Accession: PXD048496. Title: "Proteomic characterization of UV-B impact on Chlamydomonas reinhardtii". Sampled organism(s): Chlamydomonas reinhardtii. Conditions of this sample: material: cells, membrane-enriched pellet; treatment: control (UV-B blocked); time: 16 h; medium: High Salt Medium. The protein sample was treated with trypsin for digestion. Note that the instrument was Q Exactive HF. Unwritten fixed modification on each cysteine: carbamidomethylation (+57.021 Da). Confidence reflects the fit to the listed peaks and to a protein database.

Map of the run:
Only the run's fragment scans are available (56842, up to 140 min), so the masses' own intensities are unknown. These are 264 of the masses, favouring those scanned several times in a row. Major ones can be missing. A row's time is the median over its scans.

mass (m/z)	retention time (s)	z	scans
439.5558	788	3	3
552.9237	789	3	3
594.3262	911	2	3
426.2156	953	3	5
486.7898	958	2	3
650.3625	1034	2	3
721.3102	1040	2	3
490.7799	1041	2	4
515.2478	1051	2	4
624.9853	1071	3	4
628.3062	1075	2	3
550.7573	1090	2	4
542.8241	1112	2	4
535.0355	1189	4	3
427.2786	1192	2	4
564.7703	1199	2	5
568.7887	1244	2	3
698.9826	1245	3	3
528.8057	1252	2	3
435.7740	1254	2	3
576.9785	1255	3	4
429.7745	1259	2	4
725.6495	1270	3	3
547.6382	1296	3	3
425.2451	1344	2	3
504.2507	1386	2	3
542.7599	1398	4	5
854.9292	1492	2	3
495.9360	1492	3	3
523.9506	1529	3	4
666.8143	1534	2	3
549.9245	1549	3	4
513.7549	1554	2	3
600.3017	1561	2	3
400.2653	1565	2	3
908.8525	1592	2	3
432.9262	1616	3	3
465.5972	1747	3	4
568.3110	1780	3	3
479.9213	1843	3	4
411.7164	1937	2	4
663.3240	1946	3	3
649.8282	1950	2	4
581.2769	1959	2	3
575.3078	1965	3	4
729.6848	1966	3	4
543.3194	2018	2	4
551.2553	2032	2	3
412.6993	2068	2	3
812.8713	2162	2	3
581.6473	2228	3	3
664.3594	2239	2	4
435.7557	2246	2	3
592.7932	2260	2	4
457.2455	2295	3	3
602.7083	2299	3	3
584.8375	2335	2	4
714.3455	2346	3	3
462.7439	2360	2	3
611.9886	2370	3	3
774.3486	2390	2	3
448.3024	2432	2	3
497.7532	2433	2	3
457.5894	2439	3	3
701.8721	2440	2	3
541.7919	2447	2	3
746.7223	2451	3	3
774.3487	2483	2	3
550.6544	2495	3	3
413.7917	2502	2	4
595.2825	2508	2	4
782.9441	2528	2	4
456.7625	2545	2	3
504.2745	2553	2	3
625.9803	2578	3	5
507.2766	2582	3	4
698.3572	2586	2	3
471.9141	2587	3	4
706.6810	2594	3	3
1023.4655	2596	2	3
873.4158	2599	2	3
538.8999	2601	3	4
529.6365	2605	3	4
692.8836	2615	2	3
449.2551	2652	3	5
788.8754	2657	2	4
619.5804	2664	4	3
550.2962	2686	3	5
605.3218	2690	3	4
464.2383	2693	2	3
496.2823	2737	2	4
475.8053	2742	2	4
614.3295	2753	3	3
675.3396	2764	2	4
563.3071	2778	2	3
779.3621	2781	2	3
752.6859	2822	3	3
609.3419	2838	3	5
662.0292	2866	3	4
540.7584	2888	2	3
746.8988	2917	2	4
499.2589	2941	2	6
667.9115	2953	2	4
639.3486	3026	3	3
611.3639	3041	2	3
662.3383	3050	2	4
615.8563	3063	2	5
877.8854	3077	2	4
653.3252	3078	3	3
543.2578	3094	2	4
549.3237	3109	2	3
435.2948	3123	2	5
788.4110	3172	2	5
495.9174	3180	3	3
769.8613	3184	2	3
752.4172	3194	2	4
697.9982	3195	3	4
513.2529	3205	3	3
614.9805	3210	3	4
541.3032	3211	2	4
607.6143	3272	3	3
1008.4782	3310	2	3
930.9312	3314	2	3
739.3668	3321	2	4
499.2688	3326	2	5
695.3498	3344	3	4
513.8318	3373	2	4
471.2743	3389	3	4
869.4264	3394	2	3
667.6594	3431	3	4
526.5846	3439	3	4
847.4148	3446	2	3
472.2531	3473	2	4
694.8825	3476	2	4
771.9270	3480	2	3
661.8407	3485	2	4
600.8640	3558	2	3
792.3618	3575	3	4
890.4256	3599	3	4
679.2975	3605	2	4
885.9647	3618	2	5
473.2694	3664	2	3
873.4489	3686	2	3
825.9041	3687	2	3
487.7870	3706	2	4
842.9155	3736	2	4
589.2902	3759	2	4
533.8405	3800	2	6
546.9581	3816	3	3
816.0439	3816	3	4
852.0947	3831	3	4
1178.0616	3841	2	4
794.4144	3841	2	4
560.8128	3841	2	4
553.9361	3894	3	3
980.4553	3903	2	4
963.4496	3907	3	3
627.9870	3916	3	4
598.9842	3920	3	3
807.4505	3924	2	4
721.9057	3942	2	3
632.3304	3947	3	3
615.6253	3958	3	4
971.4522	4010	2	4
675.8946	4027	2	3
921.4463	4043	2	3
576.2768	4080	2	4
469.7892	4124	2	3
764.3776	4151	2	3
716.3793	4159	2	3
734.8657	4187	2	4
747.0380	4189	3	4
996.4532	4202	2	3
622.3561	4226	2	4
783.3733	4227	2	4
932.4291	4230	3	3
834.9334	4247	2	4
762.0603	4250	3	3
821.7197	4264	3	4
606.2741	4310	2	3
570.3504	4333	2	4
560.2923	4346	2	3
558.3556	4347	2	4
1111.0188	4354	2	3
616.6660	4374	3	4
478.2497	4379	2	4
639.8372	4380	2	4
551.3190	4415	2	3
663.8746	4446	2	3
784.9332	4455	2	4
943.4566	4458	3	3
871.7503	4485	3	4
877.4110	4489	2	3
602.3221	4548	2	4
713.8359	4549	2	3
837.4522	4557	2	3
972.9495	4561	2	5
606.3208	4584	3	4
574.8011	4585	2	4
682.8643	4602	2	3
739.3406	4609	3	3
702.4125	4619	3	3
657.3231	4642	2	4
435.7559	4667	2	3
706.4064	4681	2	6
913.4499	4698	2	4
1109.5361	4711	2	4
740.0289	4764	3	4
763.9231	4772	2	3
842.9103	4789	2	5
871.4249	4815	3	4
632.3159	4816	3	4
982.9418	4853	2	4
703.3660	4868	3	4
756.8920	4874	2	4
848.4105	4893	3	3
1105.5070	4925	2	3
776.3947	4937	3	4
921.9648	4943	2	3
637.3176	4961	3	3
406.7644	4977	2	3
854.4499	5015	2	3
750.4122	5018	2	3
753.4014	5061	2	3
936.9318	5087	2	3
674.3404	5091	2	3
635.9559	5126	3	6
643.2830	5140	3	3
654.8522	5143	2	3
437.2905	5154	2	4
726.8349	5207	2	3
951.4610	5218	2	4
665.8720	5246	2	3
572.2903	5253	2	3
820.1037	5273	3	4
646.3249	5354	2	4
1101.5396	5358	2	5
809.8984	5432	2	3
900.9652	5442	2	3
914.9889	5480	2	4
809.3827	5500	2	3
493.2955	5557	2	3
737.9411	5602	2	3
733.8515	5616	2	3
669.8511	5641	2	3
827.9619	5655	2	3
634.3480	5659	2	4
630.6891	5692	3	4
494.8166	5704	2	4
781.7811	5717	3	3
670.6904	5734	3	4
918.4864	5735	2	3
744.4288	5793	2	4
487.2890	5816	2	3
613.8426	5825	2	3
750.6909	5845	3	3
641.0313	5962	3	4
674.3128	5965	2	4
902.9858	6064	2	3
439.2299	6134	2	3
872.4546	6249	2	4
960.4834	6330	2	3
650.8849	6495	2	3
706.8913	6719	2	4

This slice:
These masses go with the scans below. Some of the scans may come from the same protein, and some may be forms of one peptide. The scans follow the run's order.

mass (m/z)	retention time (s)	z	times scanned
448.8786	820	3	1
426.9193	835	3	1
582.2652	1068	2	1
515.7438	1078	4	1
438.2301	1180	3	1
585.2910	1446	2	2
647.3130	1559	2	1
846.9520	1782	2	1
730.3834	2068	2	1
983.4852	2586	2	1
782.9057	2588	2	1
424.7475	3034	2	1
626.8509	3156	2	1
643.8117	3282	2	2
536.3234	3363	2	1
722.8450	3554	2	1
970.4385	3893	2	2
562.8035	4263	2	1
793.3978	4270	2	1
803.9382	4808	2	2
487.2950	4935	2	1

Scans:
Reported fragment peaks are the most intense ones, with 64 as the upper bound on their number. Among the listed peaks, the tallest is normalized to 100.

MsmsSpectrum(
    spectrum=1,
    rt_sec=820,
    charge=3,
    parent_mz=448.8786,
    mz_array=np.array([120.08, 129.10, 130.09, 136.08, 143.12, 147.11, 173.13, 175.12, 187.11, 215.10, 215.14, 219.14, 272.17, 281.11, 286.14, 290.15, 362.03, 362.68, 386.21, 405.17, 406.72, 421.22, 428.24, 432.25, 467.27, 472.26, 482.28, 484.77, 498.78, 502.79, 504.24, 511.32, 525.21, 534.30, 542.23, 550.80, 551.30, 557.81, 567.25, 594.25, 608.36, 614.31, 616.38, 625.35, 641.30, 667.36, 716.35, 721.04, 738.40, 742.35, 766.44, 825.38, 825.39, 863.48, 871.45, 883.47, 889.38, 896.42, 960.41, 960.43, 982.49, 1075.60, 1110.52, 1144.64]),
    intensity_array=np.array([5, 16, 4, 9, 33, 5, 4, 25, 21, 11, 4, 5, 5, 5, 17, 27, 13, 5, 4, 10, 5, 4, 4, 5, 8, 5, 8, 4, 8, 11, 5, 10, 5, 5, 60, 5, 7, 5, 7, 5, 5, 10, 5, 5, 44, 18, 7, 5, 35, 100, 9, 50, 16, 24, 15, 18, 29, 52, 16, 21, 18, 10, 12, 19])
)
Fragment ions: y1 = 175.12, y2 = 290.15, y3 = 405.17, y4 = 542.23, y5 = 641.30, y6 = 742.35, y7 = 889.38, y8 = 960.43, b3 = 286.14, y4-NH3 = 525.21, y6-H2O++ = 362.68, y7-CH4SO = 825.38, y8-CH4SO = 896.42, y10-CH4SO = 1110.52, a2 = 143.12
Suggested sequence: GLDVAM[Oxidation]TVHDDR - firm, 99%

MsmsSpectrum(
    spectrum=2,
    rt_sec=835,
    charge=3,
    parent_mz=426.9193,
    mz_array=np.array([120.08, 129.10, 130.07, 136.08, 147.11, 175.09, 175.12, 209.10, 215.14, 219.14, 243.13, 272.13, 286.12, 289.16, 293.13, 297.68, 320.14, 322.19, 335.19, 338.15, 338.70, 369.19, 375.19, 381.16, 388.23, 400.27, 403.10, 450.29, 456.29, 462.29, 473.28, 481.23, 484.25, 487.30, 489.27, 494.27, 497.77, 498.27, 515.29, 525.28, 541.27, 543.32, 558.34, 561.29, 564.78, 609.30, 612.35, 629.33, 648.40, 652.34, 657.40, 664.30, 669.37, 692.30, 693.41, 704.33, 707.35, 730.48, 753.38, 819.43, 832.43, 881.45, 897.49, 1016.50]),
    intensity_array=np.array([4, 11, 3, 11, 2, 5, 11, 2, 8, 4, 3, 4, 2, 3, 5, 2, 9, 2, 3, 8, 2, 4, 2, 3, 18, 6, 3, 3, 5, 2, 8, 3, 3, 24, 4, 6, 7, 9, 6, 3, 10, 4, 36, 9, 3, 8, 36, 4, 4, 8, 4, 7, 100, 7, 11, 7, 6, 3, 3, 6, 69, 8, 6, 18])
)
Fragment ions: y1 = 175.12, y2 = 289.16, y3 = 388.23, y4 = 487.30, y5 = 558.34, y6 = 657.40, y2-NH3 = 272.13
Suggested sequence: LKHGWVAVVNR - firm, 99%

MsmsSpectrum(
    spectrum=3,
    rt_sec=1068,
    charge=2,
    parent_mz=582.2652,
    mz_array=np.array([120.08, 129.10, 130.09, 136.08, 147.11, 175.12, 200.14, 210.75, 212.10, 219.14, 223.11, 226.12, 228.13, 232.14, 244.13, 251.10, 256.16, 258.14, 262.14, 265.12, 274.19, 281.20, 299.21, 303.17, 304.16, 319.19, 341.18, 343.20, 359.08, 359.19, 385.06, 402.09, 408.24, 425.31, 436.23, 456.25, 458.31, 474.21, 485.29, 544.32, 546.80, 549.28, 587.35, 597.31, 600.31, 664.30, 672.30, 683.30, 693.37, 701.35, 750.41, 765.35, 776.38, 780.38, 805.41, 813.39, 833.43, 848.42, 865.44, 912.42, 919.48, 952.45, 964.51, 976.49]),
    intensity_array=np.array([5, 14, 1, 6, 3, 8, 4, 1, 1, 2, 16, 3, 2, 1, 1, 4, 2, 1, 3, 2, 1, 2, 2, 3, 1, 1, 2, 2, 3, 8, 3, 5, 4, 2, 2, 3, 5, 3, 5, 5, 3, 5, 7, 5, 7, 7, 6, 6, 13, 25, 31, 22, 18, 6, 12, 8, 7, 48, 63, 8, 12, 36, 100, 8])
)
Fragment ions: y1 = 175.12, y2 = 303.17, y4 = 549.28, y5 = 664.30, y6 = 765.35, y7 = 912.42, b2 = 251.10, y4-CH4SO = 485.29, y5-CH4SO = 600.31, y6-CH4SO = 701.35, y7-CH4SO = 848.42, a2 = 223.11, immonium F = 120.08, immonium Y = 136.08
Suggested sequence: SYFTDM[Oxidation]VQR picked at isotope +1 - good, 85%

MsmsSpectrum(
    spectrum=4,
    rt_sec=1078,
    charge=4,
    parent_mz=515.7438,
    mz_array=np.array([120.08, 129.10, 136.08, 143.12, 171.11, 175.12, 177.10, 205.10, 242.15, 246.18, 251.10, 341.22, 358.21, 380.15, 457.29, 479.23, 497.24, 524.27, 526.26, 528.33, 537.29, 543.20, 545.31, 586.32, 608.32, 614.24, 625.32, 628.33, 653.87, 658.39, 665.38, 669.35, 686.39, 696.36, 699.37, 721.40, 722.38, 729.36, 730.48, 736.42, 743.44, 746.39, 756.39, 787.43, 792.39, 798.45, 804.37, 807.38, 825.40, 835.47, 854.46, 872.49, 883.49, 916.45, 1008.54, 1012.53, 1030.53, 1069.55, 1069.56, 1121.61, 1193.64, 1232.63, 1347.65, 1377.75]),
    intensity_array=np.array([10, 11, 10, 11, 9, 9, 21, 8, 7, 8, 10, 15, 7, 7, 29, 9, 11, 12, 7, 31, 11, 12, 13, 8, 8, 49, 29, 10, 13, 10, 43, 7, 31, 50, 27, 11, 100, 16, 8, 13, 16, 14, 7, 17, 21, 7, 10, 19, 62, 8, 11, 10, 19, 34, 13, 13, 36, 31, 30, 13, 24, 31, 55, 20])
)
Fragment ions: y4 = 457.29, y5 = 528.33, y6 = 665.38, y7 = 736.42, y8 = 883.49, y9 = 1012.53, y10 = 1069.55, y12 = 1347.65, b5 = 543.20, b6 = 614.24, y1-H2O = 129.10, internal-PNAVD = 497.24, immonium F = 120.08, immonium Y = 136.08
Suggested sequence: TDDPNAVDYGEFAHAPGRK - firm, 99%
Further peaks fit a co-eluting peptide: GFEATYDVK, charge 2, m/z 515.25; its peaks: b2 = 205.10, y2 = 246.18, y4 = 524.27, y5 = 625.32, y6 = 696.36, y7 = 825.40

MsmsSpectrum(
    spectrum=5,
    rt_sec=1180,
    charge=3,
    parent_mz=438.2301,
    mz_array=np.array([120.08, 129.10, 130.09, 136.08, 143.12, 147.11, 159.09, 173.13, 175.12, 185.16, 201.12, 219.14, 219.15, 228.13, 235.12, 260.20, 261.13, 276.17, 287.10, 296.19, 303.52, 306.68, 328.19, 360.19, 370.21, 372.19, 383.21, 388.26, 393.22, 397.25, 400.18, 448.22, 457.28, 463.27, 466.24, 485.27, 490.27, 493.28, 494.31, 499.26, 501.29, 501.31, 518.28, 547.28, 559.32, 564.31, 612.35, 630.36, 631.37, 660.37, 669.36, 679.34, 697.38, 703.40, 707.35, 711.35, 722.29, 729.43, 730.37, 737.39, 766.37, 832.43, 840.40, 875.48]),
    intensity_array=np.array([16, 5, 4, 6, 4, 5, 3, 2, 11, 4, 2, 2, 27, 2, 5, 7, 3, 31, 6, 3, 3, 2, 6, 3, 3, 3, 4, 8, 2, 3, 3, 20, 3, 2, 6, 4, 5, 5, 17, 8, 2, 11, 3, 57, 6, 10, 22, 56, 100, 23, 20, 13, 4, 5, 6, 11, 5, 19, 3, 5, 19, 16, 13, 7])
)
Fragment ions: y1 = 147.11, y2 = 260.20, y3 = 397.25, y4 = 494.31, y6 = 711.35, y7 = 840.40, b2 = 261.13, b3 = 360.19, y1-H2O = 129.10, y1-NH3 = 130.09, b3-CH4SO = 296.19
Suggested sequence: M[Oxidation]LVIEGCPHLK - good, 90%

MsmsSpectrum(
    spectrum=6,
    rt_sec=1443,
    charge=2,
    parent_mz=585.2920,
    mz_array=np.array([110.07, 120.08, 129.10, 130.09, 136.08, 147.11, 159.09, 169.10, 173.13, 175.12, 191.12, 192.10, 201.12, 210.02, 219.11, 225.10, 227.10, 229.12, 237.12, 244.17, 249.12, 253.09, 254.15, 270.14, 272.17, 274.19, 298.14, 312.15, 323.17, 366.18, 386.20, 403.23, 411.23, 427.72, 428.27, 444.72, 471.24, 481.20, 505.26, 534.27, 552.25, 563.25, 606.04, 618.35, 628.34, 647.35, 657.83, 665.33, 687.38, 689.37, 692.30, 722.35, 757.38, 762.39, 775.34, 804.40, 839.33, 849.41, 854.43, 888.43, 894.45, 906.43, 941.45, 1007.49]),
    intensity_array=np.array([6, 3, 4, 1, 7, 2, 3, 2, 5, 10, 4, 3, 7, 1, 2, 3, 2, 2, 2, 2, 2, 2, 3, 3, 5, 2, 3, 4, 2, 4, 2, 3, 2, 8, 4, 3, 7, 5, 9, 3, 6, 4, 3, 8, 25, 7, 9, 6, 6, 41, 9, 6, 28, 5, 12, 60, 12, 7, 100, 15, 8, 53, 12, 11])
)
Fragment ions: y1 = 175.12, y4 = 505.26, y5 = 618.35, y6 = 689.37, y7 = 804.40, y8 = 941.45, y8++ = 471.24, b2 = 229.12, b3 = 366.18, b4 = 481.20, b6 = 665.33, b8-H2O = 906.43, a2 = 201.12, immonium H = 110.07
Suggested sequence: [Formyl]-SLHDAICVAR - fair, 75% / S[Formyl]LHDAICVAR - speculative, 5%

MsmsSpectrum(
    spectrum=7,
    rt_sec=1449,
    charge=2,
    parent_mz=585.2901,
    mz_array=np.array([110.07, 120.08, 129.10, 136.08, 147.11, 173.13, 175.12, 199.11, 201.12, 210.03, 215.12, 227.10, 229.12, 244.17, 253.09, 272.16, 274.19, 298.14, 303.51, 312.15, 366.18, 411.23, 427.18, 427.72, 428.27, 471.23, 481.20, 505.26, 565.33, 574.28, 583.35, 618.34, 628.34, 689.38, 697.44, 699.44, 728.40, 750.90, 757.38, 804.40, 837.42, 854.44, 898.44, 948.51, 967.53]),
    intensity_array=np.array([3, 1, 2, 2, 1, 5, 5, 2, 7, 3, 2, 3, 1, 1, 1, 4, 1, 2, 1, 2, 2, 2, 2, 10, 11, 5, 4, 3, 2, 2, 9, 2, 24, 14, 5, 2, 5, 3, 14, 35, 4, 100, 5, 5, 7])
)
Fragment ions: y1 = 175.12, y4 = 505.26, y5 = 618.34, y6 = 689.38, y7 = 804.40, y8++ = 471.23, b2 = 229.12, b3 = 366.18, b4 = 481.20, a2 = 201.12, immonium H = 110.07
Suggested sequence: [Formyl]-SLHDAICVAR - good, 85%

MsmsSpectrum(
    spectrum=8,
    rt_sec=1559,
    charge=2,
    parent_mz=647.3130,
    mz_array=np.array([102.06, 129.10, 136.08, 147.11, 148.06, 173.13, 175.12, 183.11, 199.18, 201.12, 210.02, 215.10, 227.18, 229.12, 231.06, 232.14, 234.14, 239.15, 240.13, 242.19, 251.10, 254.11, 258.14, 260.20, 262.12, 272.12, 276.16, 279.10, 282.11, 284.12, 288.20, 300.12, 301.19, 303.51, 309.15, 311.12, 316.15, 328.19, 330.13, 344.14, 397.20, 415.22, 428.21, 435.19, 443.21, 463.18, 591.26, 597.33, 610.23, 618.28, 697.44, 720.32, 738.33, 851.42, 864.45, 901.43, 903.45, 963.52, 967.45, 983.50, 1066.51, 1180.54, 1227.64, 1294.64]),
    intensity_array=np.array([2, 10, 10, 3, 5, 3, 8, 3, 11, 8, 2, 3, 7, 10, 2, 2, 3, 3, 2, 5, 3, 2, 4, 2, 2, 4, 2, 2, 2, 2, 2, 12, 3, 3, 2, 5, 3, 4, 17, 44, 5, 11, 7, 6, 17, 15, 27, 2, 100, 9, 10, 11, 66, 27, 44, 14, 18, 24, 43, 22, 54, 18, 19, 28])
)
Fragment ions: y1 = 148.06, y2 = 311.12, y5 = 610.23, y6 = 738.33, y7 = 851.42, y10 = 1180.54, b2 = 229.12, b3 = 344.14, b4 = 443.21, b9 = 983.50, y6-H2O = 720.32, a2 = 201.12, a3 = 316.15, a4 = 415.22, internal-DV = 215.10, internal-DD = 231.06, internal-IK = 242.19, internal-DY-CO = 251.10, internal-DY = 279.10, internal-PSD-H2O = 282.11, internal-PSD = 300.12, internal-DVI = 328.19, internal-DDV = 330.13, internal-KPSD = 428.21, internal-PSDY = 463.18, immonium E = 102.06, immonium Y = 136.08
Suggested sequence: IDDVIKPSDYE - firm, 99%

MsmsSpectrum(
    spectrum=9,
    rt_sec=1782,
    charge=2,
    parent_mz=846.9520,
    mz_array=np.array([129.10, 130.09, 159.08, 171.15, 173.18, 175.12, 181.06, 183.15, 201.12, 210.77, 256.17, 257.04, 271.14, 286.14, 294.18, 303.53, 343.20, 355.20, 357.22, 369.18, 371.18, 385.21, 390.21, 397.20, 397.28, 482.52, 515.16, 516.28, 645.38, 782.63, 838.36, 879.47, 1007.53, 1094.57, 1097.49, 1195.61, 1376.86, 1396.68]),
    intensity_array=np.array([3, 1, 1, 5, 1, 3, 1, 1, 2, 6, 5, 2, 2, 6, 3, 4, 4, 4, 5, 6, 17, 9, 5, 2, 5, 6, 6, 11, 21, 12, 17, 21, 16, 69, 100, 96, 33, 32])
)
Fragment ions: y5 = 645.38, y7 = 879.47, y9 = 1007.53, y10 = 1094.57, y11 = 1195.61, b3 = 256.17, b4 = 385.21, y1-H2O = 129.10, y1-NH3 = 130.09, a2 = 171.15, a4 = 357.22, internal-VGE = 286.14
Suggested sequence: VVGEITSGAFSPCLKK - good, 90%

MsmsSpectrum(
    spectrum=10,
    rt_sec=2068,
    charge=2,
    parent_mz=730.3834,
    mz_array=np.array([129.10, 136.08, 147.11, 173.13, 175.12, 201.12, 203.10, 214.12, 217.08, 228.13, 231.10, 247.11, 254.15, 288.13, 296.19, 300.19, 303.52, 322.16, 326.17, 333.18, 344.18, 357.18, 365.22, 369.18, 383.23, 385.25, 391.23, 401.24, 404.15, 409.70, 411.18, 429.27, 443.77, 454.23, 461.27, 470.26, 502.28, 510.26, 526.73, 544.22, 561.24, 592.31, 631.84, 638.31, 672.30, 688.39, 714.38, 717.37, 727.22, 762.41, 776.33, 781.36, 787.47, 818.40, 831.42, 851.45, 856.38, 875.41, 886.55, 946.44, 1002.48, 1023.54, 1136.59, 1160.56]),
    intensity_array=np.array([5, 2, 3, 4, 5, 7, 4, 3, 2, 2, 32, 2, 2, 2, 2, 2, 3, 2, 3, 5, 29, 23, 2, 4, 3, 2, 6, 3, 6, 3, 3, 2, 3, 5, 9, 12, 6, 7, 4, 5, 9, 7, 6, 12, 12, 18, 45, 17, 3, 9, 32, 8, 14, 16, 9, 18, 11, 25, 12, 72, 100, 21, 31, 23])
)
Fragment ions: y1 = 175.12, y4 = 561.24, y6 = 776.33, y7 = 875.41, y8 = 946.44, y10 = 1160.56, b2 = 201.12, b3 = 300.19, b4 = 401.24, y4-NH3 = 544.22, b4-H2O = 383.23, a2 = 173.13
Suggested sequence: SIVTLAVNTPECR - firm, 99%

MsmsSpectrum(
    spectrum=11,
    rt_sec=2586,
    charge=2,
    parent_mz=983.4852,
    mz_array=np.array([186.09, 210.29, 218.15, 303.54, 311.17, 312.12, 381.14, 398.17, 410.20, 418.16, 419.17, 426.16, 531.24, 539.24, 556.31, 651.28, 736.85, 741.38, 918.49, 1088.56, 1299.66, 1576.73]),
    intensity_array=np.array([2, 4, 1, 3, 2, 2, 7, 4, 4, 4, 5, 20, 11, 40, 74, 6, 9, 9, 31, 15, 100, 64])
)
Fragment ions: y5 = 556.31, y7 = 741.38, y10 = 1088.56, y12 = 1299.66, b3 = 312.12, b4 = 426.16, b5 = 539.24, a4 = 398.17, internal-AN = 186.09
Suggested sequence: [Gln->pyro-Glu]-QEANLQPNVTFGQPPNTK - good, 90%

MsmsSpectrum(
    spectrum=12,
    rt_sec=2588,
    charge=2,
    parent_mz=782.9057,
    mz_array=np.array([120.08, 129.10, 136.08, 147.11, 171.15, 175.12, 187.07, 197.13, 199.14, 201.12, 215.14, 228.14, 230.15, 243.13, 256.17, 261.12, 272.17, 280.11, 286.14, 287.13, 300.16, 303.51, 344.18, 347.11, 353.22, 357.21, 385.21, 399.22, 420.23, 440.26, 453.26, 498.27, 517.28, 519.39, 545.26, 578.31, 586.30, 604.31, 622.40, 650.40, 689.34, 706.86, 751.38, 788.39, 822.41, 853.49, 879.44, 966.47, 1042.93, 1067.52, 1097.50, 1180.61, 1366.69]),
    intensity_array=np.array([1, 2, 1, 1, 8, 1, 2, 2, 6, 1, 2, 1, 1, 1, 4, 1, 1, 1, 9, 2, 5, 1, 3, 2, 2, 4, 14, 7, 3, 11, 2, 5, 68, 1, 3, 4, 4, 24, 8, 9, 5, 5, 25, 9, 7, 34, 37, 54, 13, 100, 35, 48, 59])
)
Compared with scan 9, this peptide measures about 128.09 Da lighter. The peaks in common include that scan's b3 and b4. Shifted by that mass: that scan's y5 to 517.28 (y4 here), y7 to 751.38 (y6 here), y9 to 879.44 (y8 here), y10 to 966.47 (y9 here), y11 to 1067.52 (y10 here).
Fragment ions: y1 = 147.11, y3 = 420.23, y4 = 517.28, y5 = 604.31, y6 = 751.38, y7 = 822.41, y8 = 879.44, y9 = 966.47, y10 = 1067.52, y11 = 1180.61, y13 = 1366.69, b2 = 199.14, b3 = 256.17, b4 = 385.21, y1-H2O = 129.10, y5-H2O = 586.30, a2 = 171.15, a4 = 357.21, internal-GE = 187.07, internal-IT-H2O = 197.13, internal-IT = 215.14, internal-EI = 243.13, internal-VGE = 286.14, internal-GEI = 300.16, internal-EIT = 344.18, internal-VGEI = 399.22, immonium F = 120.08
Suggested sequence: VVGEITSGAFSPCLK - firm, 99%

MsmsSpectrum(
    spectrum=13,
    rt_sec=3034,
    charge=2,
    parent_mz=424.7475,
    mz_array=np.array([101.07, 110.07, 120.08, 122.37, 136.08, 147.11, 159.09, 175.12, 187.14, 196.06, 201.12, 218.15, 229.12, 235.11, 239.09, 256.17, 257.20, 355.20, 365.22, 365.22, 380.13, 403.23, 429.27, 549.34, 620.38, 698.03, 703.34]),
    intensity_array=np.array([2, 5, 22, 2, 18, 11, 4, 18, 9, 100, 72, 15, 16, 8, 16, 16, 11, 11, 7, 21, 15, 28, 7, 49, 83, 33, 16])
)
Fragment ions: y1 = 147.11, y2 = 218.15, y3 = 365.22, y5 = 549.34, y6 = 620.38, b2 = 229.12, a2 = 201.12, internal-LAA = 256.17, internal-AAIF = 403.23, immonium F = 120.08
Suggested sequence: DLAAIFAK - firm, 99%

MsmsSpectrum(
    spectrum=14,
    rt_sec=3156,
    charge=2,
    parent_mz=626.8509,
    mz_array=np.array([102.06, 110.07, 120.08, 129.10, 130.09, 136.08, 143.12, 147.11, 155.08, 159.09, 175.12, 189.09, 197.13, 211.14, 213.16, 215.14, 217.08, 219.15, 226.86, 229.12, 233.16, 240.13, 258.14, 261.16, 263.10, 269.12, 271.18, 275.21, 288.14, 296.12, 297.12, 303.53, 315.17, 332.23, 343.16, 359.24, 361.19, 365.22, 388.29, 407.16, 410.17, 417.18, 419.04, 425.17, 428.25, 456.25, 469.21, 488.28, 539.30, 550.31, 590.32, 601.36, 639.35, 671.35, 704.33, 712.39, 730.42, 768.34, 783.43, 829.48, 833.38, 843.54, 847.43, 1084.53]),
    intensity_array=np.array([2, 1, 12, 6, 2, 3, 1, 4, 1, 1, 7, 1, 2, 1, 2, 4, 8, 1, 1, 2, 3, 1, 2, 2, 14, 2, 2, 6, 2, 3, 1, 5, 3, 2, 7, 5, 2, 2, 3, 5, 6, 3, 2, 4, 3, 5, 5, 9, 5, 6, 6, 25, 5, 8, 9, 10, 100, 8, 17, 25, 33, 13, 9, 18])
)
Fragment ions: y1 = 147.11, y2 = 275.21, y3 = 388.29, y8 = 843.54, b2 = 263.10, b3 = 410.17, y1-H2O = 129.10, y1-NH3 = 130.09, immonium F = 120.08
Suggested sequence: FDFLGGDIIKK - good, 90%

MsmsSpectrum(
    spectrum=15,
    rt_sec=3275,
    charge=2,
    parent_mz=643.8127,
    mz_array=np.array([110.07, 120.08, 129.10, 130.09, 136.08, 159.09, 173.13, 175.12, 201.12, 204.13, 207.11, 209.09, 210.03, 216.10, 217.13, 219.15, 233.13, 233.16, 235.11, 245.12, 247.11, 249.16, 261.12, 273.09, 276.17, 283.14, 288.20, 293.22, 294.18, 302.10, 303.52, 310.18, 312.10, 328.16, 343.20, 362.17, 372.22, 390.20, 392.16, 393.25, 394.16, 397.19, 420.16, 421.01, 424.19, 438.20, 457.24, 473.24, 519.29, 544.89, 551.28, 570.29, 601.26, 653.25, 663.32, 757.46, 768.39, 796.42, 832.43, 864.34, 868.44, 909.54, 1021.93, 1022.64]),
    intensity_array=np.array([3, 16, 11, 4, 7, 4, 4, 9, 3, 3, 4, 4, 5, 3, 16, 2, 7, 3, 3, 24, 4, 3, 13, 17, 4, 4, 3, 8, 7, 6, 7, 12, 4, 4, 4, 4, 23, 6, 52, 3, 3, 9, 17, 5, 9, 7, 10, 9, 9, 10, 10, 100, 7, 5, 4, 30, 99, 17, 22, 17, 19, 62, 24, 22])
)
Fragment ions: y2 = 310.18, y3 = 473.24, y4 = 570.29, y6 = 768.39, b2 = 273.09, b3 = 420.16, y1-H2O = 129.10, y1-NH3 = 130.09, b2-CH4SO = 209.09, a3 = 392.16, internal-TPY = 362.17, internal-PYY = 424.19, immonium F = 120.08, immonium Y = 136.08
Suggested sequence: [Formyl]-M[Oxidation]PFVPTPYYK - good, 85%

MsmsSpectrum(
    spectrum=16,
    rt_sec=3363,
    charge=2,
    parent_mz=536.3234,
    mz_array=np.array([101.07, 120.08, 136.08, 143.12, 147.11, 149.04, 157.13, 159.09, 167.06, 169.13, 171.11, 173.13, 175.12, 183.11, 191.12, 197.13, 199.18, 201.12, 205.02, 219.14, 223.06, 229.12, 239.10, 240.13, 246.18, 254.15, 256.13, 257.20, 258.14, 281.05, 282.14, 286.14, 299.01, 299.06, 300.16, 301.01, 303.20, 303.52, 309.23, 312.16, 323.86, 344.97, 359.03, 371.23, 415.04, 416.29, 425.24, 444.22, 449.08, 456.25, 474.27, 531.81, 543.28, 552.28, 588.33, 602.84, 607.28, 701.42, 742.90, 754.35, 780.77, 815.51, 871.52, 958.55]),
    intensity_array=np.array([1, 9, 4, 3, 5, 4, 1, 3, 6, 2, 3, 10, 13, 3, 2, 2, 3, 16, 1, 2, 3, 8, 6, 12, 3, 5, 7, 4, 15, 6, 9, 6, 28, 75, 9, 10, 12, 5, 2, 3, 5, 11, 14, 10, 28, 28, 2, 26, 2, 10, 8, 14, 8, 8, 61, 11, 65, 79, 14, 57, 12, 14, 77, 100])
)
Fragment ions: y1 = 147.11, y2 = 246.18, y3 = 303.20, y4 = 416.29, y6 = 588.33, y7 = 701.42, y9 = 871.52, y10 = 958.55, b2 = 201.12, b3 = 258.14, b4 = 371.23, b2-H2O = 183.11, b3-H2O = 240.13, a2 = 173.13, internal-GL-CO = 143.12, internal-GL = 171.11, internal-DI = 229.12, internal-LGD = 286.14
Suggested sequence: LSGLLGDIGVK - firm, 99%

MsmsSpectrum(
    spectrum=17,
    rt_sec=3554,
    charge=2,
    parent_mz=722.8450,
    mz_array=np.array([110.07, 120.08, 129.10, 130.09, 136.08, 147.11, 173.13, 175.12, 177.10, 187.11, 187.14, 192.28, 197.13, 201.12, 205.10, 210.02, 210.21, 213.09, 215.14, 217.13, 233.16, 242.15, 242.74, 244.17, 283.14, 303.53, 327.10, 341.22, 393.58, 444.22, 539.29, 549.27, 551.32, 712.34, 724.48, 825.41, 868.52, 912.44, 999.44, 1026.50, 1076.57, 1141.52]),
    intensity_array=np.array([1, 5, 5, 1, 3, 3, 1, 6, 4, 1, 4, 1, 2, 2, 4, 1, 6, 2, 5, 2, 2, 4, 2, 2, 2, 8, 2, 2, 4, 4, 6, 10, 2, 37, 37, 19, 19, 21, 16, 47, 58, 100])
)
Fragment ions: y1 = 175.12, y4 = 549.27, y5 = 712.34, y6 = 825.41, y7 = 912.44, y8 = 1026.50, y9 = 1141.52, b2 = 205.10, a2 = 177.10, internal-SI-CO = 173.13, internal-SI = 201.12, immonium F = 120.08, immonium Y = 136.08
Suggested sequence: GFVDNSIYSWTR - firm, 99%

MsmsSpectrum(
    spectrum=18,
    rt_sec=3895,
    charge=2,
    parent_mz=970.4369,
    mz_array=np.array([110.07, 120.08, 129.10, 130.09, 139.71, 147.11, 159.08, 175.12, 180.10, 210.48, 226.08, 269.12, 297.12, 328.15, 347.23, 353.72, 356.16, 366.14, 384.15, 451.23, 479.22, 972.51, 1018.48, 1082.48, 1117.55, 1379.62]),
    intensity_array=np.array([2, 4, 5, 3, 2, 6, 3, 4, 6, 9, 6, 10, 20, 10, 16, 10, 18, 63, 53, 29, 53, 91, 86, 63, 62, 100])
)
Fragment ions: y1 = 147.11, y3 = 347.23, b2 = 226.08, b3 = 297.12, b4 = 384.15, b10 = 1082.48, y1-H2O = 129.10, y1-NH3 = 130.09, y9-CH4SO = 1018.48, y10-CH4SO = 1117.55, b4-H2O = 366.14, b5-H2O = 479.22, a3 = 269.12, a4 = 356.16, internal-AS = 159.08, immonium H = 110.07, immonium F = 120.08
Suggested sequence: [Gln->pyro-Glu]-QNASLFDVSHM[Oxidation]CGFSLK - good, 90%

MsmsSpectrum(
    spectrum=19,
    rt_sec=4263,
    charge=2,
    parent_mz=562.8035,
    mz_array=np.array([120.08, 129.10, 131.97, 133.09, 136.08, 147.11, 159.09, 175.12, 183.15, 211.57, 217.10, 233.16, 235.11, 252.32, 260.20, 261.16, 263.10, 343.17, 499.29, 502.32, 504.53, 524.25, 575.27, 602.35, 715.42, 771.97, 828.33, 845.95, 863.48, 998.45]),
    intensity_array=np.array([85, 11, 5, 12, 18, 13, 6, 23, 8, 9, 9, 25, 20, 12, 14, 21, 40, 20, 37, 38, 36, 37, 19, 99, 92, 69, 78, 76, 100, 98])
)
Compared with scan 14, this peptide measures about 128.09 Da lighter. Shared peaks include scan 14's b2 and y1. Moved by the same mass: scan 14's y3 to 260.20 (y2 here).
Fragment ions: y1 = 147.11, y2 = 260.20, y6 = 602.35, y7 = 715.42, b2 = 263.10, y1-H2O = 129.10, a2 = 235.11, immonium F = 120.08
Suggested sequence: FDFLGGDIIK - firm, 99%

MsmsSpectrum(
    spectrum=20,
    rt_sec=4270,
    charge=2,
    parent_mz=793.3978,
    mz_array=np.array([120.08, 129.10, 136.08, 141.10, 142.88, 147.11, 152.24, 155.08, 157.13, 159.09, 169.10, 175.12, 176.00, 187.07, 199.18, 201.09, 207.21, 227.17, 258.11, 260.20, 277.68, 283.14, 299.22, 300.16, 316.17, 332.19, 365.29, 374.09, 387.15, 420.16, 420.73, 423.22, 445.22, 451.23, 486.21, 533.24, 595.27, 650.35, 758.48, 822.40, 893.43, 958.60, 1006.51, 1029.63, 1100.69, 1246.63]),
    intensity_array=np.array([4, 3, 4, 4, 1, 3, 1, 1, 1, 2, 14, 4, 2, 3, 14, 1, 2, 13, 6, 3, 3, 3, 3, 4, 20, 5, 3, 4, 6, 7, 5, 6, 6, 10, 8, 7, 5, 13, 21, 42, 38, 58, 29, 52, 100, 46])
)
Fragment ions: y1 = 147.11, y3 = 423.22, y5 = 650.35, y7 = 822.40, y8 = 893.43, y9 = 1006.51, b2 = 169.10, b3 = 316.17, y1-H2O = 129.10, a2 = 141.10, immonium F = 120.08, immonium Y = 136.08
Suggested sequence: PAFYTLAGDNLFEK - firm, 99%

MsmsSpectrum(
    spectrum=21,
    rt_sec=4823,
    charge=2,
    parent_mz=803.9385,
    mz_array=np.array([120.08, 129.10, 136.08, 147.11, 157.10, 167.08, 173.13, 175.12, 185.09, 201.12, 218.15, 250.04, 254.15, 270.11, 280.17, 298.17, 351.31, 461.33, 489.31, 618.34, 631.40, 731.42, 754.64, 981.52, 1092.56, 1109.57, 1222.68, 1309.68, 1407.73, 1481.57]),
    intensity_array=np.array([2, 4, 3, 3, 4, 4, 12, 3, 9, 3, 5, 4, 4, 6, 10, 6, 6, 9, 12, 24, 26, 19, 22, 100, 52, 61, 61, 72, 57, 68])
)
Fragment ions: y1 = 147.11, y2 = 218.15, y5 = 489.31, y6 = 618.34, y7 = 731.42, y9 = 981.52, y10 = 1109.57, y11 = 1222.68, y12 = 1309.68, b2 = 201.12, b3 = 298.17, y1-H2O = 129.10, y10-NH3 = 1092.56, b3-H2O = 280.17, a2 = 173.13, internal-PS-CO = 157.10, internal-PS-H2O = 167.08, internal-PS = 185.09, immonium Y = 136.08
Suggested sequence: SLPSIQSYIEGTIAK - firm, 99%

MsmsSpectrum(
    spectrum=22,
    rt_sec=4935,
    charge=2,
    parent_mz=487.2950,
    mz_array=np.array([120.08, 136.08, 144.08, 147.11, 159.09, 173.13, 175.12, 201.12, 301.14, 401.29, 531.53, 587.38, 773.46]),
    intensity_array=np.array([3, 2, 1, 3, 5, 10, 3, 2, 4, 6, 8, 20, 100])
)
Fragment ions: y1 = 175.12, y3 = 401.29, y5 = 587.38, y6 = 773.46, b2 = 201.12, a2 = 173.13, immonium W = 159.09
Suggested sequence: SIWSVLLR - firm, 99%

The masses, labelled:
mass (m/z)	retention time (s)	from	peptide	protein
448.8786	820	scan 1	GLDVAM[Oxidation]TVHDDR	Aminomethyltransferase (A0A2K3DYI9)
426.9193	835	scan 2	LKHGWVAVVNR	Dynamin-related GTPase (A0A2K3DS62)
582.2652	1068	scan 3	SYFTDM[Oxidation]VQR picked at isotope +1	T-complex protein 1 subunit epsilon (A8J7J2)
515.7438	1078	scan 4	TDDPNAVDYGEFAHAPGRK	Dynamin-related GTPase (A0A2K3DS62)
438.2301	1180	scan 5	M[Oxidation]LVIEGCPHLK	T-complex protein 1 subunit epsilon (A8J7J2)
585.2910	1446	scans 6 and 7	[Formyl]-SLHDAICVAR	T-complex protein 1 subunit epsilon (A8J7J2)
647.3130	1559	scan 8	IDDVIKPSDYE	T-complex protein 1 subunit epsilon (A8J7J2)
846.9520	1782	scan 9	VVGEITSGAFSPCLKK	Aminomethyltransferase (A0A2K3DYI9)
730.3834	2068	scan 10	SIVTLAVNTPECR	Dynamin-related GTPase (A0A2K3DS62)
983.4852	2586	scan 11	[Gln->pyro-Glu]-QEANLQPNVTFGQPPNTK	C2 domain-containing protein (A8JGI8)
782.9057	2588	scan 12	VVGEITSGAFSPCLK	Aminomethyltransferase (A0A2K3DYI9)
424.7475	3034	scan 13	DLAAIFAK	Uncharacterized protein (A8I9D0)
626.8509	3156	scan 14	FDFLGGDIIKK	Aminomethyltransferase (A0A2K3DYI9)
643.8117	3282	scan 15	[Formyl]-M[Oxidation]PFVPTPYYK	Aminomethyltransferase (A0A2K3DYI9)
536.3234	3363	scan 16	LSGLLGDIGVK	Uncharacterized protein (A8J5D4)
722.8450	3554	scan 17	GFVDNSIYSWTR	Uncharacterized protein (A8J5D4)
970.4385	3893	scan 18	[Gln->pyro-Glu]-QNASLFDVSHM[Oxidation]CGFSLK	Aminomethyltransferase (A0A2K3DYI9)
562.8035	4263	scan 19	FDFLGGDIIK	Aminomethyltransferase (A0A2K3DYI9)
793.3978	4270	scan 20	PAFYTLAGDNLFEK	Dynamin-related GTPase (A0A2K3DS62)
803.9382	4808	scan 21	SLPSIQSYIEGTIAK	Dynamin-related GTPase (A0A2K3DS62)
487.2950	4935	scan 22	SIWSVLLR	Uncharacterized protein (A8I9D0)

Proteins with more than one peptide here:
- Scans 1, 9, 12, 14, 15, 18 and 19: 7 peptides of Aminomethyltransferase (CHLRE_03g193750v5, A0A2K3DYI9). These scans cover residues 83-99, 176-187, 311-321, 354-369 and 403-412 of its 419 residues.
- Scans 2, 4, 10, 20 and 21: 5 peptides of Dynamin-related GTPase (CHLRE_05g245950v5, A0A2K3DS62). These scans cover residues 78-96, 236-246, 300-314, 437-449 and 514-527 of its 628 residues.
- Scans 3, 5, 6, 7 and 8: 4 peptides of T-complex protein 1 subunit epsilon (CHLRE_03g156750v5, A8J7J2). These scans cover residues 279-287, 367-377, 397-406 and 526-536 of its 536 residues.
- Scans 13 and 22: 2 peptides of Uncharacterized protein (CHLRE_02g092350v5, A8I9D0). These scans cover residues 244-251 and 454-461 of its 495 residues.
- Scans 16 and 17: 2 peptides of Uncharacterized protein (CHLRE_12g527550v5, A8J5D4). These scans cover residues 9-19 and 76-87 of its 124 residues.